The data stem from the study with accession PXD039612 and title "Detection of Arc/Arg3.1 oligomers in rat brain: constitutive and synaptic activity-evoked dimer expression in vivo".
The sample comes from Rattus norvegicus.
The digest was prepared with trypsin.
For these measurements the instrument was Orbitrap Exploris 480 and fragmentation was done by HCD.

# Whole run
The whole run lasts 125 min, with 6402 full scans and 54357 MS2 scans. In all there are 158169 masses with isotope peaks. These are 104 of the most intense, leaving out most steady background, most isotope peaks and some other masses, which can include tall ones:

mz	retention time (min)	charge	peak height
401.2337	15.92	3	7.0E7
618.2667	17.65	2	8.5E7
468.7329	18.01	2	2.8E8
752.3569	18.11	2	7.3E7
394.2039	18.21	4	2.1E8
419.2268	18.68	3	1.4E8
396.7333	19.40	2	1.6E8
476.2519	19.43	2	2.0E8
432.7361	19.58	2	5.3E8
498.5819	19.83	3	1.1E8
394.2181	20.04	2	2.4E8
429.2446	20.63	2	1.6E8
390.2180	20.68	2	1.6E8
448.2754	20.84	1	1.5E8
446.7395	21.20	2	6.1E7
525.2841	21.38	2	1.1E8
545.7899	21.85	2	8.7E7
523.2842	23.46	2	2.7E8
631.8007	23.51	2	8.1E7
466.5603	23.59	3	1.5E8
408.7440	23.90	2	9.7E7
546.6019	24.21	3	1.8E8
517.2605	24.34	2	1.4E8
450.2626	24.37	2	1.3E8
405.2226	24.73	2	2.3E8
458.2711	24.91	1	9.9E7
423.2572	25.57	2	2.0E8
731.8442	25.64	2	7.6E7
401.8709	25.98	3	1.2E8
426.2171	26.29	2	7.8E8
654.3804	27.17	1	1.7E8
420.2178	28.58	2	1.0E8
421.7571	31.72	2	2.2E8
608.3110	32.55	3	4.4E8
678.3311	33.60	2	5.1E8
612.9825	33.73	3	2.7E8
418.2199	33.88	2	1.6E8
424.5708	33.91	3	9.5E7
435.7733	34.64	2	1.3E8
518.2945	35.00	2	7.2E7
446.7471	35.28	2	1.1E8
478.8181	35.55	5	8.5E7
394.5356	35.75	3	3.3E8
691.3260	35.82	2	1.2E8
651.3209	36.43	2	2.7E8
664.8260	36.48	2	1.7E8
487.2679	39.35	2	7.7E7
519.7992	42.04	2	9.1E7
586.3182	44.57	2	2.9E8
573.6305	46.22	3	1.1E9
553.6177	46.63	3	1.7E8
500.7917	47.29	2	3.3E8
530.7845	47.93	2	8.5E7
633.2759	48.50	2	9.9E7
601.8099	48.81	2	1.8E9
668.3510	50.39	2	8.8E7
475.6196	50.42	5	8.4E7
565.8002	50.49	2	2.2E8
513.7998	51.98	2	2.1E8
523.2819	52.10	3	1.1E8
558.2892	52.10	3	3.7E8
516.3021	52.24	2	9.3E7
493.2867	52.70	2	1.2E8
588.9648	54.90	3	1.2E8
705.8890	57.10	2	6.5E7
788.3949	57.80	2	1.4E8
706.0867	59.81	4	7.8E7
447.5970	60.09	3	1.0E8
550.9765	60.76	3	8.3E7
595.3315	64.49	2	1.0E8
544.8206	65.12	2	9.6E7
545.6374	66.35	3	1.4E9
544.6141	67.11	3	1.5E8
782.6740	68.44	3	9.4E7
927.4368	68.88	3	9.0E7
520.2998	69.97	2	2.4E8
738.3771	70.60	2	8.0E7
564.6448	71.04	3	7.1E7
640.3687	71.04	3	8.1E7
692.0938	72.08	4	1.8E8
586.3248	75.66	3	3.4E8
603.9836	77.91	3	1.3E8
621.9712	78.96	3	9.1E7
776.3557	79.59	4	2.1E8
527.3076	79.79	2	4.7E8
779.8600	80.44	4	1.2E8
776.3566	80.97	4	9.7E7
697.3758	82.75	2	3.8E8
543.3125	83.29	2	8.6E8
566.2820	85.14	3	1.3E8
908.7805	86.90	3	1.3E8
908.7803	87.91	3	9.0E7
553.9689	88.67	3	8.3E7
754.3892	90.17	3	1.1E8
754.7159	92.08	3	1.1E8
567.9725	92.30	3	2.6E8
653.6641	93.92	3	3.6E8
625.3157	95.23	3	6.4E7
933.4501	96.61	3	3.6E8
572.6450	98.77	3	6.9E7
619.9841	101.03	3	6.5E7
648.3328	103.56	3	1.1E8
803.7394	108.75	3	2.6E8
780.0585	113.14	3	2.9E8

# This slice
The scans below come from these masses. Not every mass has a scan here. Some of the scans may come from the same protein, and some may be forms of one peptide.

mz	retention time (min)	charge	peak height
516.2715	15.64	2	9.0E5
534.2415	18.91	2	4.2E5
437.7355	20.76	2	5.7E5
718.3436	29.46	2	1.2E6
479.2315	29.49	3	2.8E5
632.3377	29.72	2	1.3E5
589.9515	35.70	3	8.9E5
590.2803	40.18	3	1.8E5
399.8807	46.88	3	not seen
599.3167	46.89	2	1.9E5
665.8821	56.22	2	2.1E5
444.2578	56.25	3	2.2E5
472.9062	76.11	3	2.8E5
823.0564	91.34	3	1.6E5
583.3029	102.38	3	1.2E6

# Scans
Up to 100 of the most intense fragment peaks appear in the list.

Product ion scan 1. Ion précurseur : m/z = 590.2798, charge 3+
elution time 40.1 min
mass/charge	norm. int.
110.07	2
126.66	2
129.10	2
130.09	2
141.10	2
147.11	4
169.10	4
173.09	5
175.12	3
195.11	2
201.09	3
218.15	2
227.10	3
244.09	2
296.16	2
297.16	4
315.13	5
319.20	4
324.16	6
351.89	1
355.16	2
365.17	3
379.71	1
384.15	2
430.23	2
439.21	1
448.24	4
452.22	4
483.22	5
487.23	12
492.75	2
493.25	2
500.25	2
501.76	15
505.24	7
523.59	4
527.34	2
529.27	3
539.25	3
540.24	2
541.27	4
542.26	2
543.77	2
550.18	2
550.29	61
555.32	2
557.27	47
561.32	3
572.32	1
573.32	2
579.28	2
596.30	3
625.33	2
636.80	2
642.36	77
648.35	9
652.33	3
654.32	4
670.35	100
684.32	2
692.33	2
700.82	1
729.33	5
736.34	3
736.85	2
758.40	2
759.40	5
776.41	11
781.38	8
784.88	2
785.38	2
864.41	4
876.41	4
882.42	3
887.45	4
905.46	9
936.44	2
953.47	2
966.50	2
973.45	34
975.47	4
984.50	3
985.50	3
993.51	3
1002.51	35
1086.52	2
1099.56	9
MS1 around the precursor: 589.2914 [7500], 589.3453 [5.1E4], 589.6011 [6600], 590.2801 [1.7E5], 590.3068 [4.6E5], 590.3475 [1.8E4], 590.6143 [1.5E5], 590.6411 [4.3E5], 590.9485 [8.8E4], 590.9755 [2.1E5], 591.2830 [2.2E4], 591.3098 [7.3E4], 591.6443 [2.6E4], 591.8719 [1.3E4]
Assigned peaks: 175.12 y1 +R; 505.24 y5; 729.33 y7 +SH; 365.17 y7²⁺; 876.41 y8 +F; 973.45 y9 +P; 487.23 y9²⁺; 1086.52 y10 +L; 543.77 y10²⁺; 579.28 y11²⁺ +A; 636.80 y12²⁺ +N(+0.98); 700.82 y13²⁺ +Q; 736.34 y14²⁺ +A; 784.88 y15²⁺ +P; 523.59 y15³⁺; 201.09 b2 +AE; 692.33 y13-NH3²⁺; 173.09 a2; 110.07 imm H; 785.38 y15²⁺ isotope
Interpretation: AEPAQN(+0.98)ALPFSHSAGDR
Conf.: good, 90%
Could also be: -

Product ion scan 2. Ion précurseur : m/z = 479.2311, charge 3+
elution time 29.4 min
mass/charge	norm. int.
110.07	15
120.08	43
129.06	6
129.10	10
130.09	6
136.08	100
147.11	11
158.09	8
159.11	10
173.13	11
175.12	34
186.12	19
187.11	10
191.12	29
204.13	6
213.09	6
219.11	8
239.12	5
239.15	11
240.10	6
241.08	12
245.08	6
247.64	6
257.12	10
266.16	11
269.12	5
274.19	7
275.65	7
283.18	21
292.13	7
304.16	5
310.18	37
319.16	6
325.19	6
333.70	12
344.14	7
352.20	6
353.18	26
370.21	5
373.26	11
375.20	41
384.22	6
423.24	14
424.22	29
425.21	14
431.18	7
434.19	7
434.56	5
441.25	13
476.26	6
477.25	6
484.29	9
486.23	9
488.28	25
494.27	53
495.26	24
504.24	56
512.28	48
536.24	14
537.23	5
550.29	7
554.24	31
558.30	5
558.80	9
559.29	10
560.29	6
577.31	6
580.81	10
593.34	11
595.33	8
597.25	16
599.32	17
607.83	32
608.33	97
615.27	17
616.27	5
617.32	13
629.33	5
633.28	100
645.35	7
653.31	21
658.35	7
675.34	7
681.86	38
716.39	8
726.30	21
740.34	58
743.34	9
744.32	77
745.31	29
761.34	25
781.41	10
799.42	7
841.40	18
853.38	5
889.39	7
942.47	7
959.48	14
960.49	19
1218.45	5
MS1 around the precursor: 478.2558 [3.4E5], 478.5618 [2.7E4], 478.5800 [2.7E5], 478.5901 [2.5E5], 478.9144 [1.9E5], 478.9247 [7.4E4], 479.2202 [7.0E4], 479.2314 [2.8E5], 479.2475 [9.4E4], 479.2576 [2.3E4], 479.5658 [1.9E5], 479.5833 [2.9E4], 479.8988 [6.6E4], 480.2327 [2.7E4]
Assigned peaks: 175.12 y1 +R; 304.16 y2 +E; 375.20 y3 +A; 504.24 y4 +E; 633.28 y5 +E; 761.34 y6 +Q; 257.12 b2 +QQ; 370.21 b3 +L; 441.25 b4 +A; 512.28 b5 +A; 675.34 b6 +Y; 158.09 y1-NH3; 486.23 y4-H2O; 615.27 y5-H2O; 743.34 y6-H2O; 744.32 y6-NH3; 239.12 b2-H2O; 240.10 b2-NH3; 352.20 b3-H2O; 353.18 b3-NH3; 423.24 b4-H2O; 424.22 b4-NH3; 494.27 b5-H2O; 495.26 b5-NH3; 484.29 a5; 292.13 internal YQ; 384.22 internal QLAA; 136.08 imm Y
Interpretation: QQLAAYQEEAER
Conf.: firm, 99%
Could also be: -
Probable second peptide in the scan: HKLDVTSVEDYK (3+), giving 147.11 y1; 266.16 b2; 310.18 y2; 554.24 y4; 593.34 b5; 653.31 y5; 740.34 y6; 841.40 y7

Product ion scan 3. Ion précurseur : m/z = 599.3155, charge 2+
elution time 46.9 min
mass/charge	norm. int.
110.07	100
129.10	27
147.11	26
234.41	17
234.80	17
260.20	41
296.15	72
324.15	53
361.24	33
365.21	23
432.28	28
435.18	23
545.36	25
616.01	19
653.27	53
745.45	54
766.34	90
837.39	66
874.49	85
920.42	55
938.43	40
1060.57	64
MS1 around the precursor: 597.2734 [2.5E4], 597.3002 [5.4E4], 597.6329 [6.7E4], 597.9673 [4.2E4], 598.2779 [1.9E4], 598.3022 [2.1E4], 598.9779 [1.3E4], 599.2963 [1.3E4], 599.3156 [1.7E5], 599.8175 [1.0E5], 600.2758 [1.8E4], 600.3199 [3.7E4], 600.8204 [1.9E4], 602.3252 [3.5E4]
Assigned peaks: 147.11 y1 +K; 260.20 y2 +L; 361.24 y3 +T; 432.28 y4 +A; 545.36 y5 +L; 745.45 y7 +AE; 874.49 y8 +E; 1060.57 y9 +W; 324.15 b2 +HW; 653.27 b5 +EAE; 766.34 b6 +L; 837.39 b7 +A; 938.43 b8 +T; 129.10 y1-H2O; 435.18 b3-H2O; 920.42 b8-H2O; 296.15 a2; 110.07 imm H
Interpretation: HWEAELATLK
Conf.: firm, 99%
Could also be: -

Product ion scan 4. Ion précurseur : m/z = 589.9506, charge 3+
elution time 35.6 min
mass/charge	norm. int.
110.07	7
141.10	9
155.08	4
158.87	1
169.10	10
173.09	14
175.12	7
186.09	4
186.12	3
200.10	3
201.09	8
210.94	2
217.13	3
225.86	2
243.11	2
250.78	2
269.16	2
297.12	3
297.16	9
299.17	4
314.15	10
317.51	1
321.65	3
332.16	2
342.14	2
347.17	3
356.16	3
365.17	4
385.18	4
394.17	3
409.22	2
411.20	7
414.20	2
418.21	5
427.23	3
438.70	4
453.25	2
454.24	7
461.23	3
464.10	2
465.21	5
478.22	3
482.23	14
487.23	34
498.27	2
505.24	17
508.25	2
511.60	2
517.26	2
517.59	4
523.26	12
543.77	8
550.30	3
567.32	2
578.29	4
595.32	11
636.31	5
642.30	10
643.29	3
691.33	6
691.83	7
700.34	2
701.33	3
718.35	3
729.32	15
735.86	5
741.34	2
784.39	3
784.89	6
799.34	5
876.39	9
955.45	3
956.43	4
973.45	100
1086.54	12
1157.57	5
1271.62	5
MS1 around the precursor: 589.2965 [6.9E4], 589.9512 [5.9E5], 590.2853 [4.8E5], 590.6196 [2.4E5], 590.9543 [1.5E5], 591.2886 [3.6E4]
Compared with scan 1, the neutral mass is about 0.99 Da lighter. The peaks in common include scan 1's y5, y7, y7²⁺, y8, y9, y9²⁺, y10 and y10²⁺. Shifted by that mass, divided by the ion's charge: scan 1's y12²⁺ to 636.31, y13²⁺ to 700.34, y14²⁺ to 735.86, y15²⁺ to 784.39, y15³⁺ to 523.26.
Assigned peaks: 175.12 y1 +R; 347.17 y3 +GD; 418.21 y4 +A; 505.24 y5 +S; 642.30 y6 +H; 321.65 y6²⁺; 729.32 y7 +S; 365.17 y7²⁺; 876.39 y8 +F; 438.70 y8²⁺; 973.45 y9 +P; 487.23 y9²⁺; 1086.54 y10 +L; 543.77 y10²⁺; 1157.57 y11 +A; 1271.62 y12 +N; 636.31 y12²⁺; 700.34 y13²⁺ +Q; 735.86 y14²⁺ +A; 784.39 y15²⁺ +P; 523.26 y15³⁺; 201.09 b2 +AE; 356.16 y7-H2O²⁺; 955.45 y9-H2O; 956.43 y9-NH3; 478.22 y9-H2O²⁺; 691.33 y13-H2O²⁺; 691.83 y13-NH3²⁺; 173.09 a2; 141.10 internal PA-CO; 169.10 internal PA; 186.09 internal NA; 200.10 internal AQ; 243.11 internal QN; 297.16 internal PAQ; 299.17 internal NAL; 314.15 internal AQN; 332.16 internal PFS; 385.18 internal AQNA; 411.20 internal PAQN; 427.23 internal QNAL; 482.23 internal PAQNA; 595.32 internal PAQNAL; 110.07 imm H; 784.89 y15²⁺ isotope
Interpretation: AEPAQNALPFSHSAGDR
Conf.: firm, 99%
Could also be: -

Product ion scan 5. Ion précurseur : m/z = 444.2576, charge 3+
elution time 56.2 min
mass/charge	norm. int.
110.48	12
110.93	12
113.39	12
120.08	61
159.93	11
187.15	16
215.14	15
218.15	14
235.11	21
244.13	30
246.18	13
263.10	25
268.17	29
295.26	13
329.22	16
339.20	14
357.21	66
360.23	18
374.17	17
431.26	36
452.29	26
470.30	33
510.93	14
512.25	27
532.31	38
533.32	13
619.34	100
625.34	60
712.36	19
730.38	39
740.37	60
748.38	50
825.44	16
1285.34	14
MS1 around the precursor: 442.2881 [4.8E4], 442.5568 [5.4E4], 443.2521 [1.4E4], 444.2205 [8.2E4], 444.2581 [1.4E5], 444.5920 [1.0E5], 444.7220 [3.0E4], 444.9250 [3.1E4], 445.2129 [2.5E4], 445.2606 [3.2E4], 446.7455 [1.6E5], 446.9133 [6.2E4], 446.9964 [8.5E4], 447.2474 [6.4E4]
Assigned peaks: 246.18 y2 +VK; 360.23 y3 +N; 431.26 y4 +A; 532.31 y5 +T; 619.34 y6 +S; 748.38 y7 +E; 215.14 b2 +LT; 357.21 b4 +AA; 470.30 b5 +L; 730.38 y7-H2O; 268.17 b3-H2O; 339.20 b4-H2O; 452.29 b5-H2O; 187.15 a2; 329.22 a4; 244.13 internal TAA
Interpretation: LTAALLESTANVK
Conf.: firm, 99%
Could also be: -

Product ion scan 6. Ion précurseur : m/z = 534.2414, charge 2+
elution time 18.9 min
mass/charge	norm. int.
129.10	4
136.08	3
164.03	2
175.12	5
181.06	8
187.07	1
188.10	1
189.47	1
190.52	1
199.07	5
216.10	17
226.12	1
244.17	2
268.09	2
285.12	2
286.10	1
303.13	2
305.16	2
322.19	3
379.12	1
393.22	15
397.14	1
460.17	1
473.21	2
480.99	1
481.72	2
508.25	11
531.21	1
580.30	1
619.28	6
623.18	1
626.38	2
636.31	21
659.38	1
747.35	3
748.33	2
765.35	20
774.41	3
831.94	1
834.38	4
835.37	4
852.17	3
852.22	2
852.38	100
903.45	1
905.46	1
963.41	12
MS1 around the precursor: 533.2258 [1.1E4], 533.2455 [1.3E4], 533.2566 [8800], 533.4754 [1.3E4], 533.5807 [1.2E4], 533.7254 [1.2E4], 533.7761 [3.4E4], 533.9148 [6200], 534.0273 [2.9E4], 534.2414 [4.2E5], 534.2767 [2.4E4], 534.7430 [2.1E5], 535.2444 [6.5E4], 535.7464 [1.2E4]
Assigned peaks: 175.12 y1 +R; 322.19 y2 +F; 393.22 y3 +A; 508.25 y4 +D; 636.31 y5 +Q; 765.35 y6 +E; 852.38 y7 +S; 216.10 b2 +SQ; 303.13 b3 +S; 305.16 y2-NH3; 619.28 y5-NH3; 747.35 y6-H2O; 748.33 y6-NH3; 834.38 y7-H2O; 963.41 y8-NH3; 481.72 y8-H2O²⁺; 199.07 b2-NH3; 285.12 b3-H2O; 286.10 b3-NH3; 188.10 a2; 187.07 internal DA
Interpretation: SQSEQDAFR
Conf.: firm, 99%
Could also be: -

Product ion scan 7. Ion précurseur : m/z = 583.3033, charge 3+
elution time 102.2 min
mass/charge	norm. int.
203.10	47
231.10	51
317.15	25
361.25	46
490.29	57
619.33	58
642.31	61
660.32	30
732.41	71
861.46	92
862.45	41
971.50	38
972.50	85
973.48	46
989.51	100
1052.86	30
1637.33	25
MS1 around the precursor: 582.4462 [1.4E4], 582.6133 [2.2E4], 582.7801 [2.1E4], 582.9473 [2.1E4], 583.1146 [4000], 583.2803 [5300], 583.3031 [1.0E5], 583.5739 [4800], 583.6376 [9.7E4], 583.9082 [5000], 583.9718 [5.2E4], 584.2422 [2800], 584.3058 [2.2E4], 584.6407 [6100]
Assigned peaks: 361.25 y3 +TLK; 490.29 y4 +E; 619.33 y5 +E; 732.41 y6 +L; 861.46 y7 +E; 989.51 y8 +Q; 231.10 b2 +TE; 660.32 b6; 971.50 y8-H2O; 972.50 y8-NH3; 642.31 b6-H2O; 203.10 a2
Interpretation: TELSQTVQELEETLK
Conf.: firm, 99%
Could also be: -

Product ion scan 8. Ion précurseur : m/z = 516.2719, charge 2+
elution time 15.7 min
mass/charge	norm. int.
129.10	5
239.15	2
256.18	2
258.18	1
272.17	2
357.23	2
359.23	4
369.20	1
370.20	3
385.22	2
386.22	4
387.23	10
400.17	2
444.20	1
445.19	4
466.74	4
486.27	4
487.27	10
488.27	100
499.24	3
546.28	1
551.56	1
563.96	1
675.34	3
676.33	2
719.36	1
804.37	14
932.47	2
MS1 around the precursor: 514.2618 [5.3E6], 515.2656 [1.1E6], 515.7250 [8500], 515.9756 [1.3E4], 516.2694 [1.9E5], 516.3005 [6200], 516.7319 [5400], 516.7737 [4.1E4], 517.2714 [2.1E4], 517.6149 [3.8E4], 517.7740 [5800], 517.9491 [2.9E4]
Assigned peaks: 546.28 y4; 675.34 y5 +E; 804.37 y6 +E; 932.47 y7 +K; 466.74 y7²⁺
Interpretation: VKEEEIER
Conf.: good, 85%
Could also be: something else - speculative, 15%

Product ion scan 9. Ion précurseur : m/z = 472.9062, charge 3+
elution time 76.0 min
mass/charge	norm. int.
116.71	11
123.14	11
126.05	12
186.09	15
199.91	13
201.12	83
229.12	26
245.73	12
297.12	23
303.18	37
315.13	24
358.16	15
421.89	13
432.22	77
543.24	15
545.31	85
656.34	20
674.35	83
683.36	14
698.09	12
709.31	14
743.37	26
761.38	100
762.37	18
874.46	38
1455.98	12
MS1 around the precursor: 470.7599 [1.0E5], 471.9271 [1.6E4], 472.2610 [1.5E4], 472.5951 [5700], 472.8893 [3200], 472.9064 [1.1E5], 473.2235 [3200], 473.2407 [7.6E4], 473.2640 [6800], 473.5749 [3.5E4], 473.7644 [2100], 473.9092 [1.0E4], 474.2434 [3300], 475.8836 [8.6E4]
Assigned peaks: 303.18 y2 +QR; 432.22 y3 +E; 545.31 y4 +L; 674.35 y5 +E; 761.38 y6 +S; 874.46 y7 +L; 229.12 b2 +DL; 358.16 b3 +E; 543.24 b5 +GQ; 656.34 b6 +L; 201.12 a2; 186.09 internal GQ; 297.12 internal EGQ-H2O; 315.13 internal EGQ
Interpretation: DLEGQLSELEQR
Conf.: firm, 99%
Could also be: -

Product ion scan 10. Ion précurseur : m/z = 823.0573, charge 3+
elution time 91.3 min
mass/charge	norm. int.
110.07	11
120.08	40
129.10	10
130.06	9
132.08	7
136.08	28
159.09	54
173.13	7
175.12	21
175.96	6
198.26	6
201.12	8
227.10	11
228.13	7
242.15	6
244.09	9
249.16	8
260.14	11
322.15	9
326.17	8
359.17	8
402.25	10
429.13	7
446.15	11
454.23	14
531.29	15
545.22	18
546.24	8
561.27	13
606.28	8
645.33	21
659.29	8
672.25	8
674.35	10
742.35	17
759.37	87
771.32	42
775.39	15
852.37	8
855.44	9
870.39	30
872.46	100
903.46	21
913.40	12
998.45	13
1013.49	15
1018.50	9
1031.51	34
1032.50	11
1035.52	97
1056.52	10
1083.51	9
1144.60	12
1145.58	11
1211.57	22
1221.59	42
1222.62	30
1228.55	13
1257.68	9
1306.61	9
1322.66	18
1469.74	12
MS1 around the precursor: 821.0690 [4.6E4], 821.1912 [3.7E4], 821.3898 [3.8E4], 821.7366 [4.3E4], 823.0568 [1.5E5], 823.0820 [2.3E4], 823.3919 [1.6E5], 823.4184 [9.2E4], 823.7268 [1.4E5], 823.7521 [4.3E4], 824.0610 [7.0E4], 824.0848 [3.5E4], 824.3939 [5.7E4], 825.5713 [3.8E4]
Assigned peaks: 175.12 y1 +R; 402.25 y3 +QV; 531.29 y4 +E; 645.33 y5 +N; 759.37 y6 +N; 872.46 y7 +I; 1035.52 y8 +Y; 1221.59 y9 +W; 1322.66 y10 +T; 1469.74 y11 +F; 545.22 b5; 771.32 b7 +PE; 870.39 b8 +V; 998.45 b9 +Q; 742.35 y6-NH3; 855.44 y7-NH3; 1018.50 y8-NH3; 852.37 b8-H2O; 1228.55 b11-H2O; 227.10 internal PE; 228.13 internal VQ; 244.09 internal QD; 326.17 internal PEV; 446.15 internal SQDD; 454.23 internal PEVQ; 120.08 imm F; 136.08 imm Y; 159.09 imm W
Interpretation: VSQDDPEVQFTWYINNEQVR
Conf.: firm, 99%
Could also be: -

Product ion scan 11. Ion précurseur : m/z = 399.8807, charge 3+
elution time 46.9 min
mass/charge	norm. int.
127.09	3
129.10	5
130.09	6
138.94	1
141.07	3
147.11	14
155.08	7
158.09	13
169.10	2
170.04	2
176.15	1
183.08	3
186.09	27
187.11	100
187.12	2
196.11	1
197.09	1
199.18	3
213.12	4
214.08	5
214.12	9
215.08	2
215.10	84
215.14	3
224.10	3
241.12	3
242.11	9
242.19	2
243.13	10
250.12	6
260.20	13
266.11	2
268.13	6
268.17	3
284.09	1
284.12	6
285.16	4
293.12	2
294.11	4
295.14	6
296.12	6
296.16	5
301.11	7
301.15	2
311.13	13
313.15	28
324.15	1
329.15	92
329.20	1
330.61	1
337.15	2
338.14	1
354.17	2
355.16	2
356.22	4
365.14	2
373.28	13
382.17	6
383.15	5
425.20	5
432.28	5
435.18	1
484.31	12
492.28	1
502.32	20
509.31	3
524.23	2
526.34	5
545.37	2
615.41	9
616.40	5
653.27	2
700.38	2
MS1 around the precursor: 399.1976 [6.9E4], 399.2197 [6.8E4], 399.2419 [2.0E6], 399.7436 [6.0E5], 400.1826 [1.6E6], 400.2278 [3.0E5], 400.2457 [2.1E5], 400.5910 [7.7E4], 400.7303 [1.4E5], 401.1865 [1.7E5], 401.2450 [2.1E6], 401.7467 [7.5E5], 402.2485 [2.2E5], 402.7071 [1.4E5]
Same neutral mass as scan 3, in a different charge state and at about the same time. Recurring here: scan 3's b2, b5, y1, y2, y4 and y5.
Assigned peaks: 147.11 y1 +K; 260.20 y2 +L; 432.28 y4 +AT; 545.37 y5 +L; 324.15 b2 +HW; 653.27 b5 +EAE; 129.10 y1-H2O; 130.09 y1-NH3; 242.19 y2-H2O; 329.20 y6-NH3²⁺; 435.18 b3-H2O; 425.20 a3
Interpretation: HWEAELATLK
Conf.: good, 90%
Could also be: -

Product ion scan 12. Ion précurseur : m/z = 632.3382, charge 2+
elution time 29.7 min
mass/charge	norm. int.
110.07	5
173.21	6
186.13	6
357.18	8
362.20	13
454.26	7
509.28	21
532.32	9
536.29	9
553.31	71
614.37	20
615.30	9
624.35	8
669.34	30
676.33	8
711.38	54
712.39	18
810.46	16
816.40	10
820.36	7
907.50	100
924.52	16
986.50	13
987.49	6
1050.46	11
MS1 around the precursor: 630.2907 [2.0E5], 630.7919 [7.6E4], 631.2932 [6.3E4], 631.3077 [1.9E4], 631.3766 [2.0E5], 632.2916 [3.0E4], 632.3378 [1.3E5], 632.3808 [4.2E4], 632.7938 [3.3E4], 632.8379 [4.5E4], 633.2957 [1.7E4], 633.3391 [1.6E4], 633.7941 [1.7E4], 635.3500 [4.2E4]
Assigned peaks: 624.35 y6; 810.46 y8 +VS; 907.50 y9 +P; 454.26 y9²⁺; 357.18 b3 +LDQ; 553.31 b5 +PV; 711.38 b7 +SA; 536.29 y5-NH3; 509.28 y10-H2O²⁺
Interpretation: LDQPVSAPPSPR
Conf.: good, 90%
Could also be: -

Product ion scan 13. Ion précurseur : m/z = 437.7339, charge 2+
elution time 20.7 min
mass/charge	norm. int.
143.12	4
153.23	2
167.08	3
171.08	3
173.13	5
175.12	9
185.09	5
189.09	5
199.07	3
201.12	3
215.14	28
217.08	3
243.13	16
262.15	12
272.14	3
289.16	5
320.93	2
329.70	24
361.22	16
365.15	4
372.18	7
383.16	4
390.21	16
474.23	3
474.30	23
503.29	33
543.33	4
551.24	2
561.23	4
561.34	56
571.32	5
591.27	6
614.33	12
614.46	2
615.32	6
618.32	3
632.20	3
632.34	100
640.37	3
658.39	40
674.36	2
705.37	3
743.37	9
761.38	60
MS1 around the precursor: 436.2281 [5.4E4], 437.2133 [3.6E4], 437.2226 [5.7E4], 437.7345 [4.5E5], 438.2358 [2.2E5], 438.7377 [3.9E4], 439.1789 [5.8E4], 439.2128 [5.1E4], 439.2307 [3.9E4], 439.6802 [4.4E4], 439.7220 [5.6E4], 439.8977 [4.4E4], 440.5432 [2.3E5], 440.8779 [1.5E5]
Assigned peaks: 175.12 y1 +R; 289.16 y2 +N; 390.21 y3 +T; 503.29 y4 +L; 632.34 y5 +E; 761.38 y6 +E; 243.13 b2 +LE; 372.18 b3 +E; 272.14 y2-NH3; 614.33 y5-H2O; 743.37 y6-H2O; 215.14 a2
Interpretation: LEELTNR
Conf.: firm, 98%
Could also be: -

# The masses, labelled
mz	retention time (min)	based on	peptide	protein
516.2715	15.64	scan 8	VKEEEIER	Homer1
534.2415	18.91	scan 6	SQSEQDAFR	Homer1
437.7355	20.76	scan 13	LEELTNR	Ccdc6
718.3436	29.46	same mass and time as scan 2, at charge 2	QQLAAYQEEAER	Homer1
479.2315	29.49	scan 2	QQLAAYQEEAER	Homer1
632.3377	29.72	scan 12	LDQPVSAPPSPR	Ccdc6
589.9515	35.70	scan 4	AEPAQNALPFSHSAGDR	Homer1
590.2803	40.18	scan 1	AEPAQN(+0.98)ALPFSHSAGDR	Homer1
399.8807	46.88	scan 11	HWEAELATLK	Homer1
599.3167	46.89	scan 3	HWEAELATLK	Homer1
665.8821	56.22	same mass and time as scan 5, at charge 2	LTAALLESTANVK	Homer1
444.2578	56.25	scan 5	LTAALLESTANVK	Homer1
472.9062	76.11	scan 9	DLEGQLSELEQR	Homer1
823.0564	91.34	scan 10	VSQDDPEVQFTWYINNEQVR	-
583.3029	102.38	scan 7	TELSQTVQELEETLK	Homer1

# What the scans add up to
- Scans 1, 2, 3, 4, 5, 6, 7, 8, 9 and 11: 8 peptides of Homer protein homolog 1 (Homer1, Q9Z214). These scans cover residues 164-180, 194-203, 209-221, 225-236, 259-281, 312-323 and 327-335 of its 366 residues.
- Scans 12 and 13: 2 peptides of Coiled-coil domain containing 6 (Ccdc6, D4AEK9). These scans cover residues 49-55 and 228-239 of its 470 residues.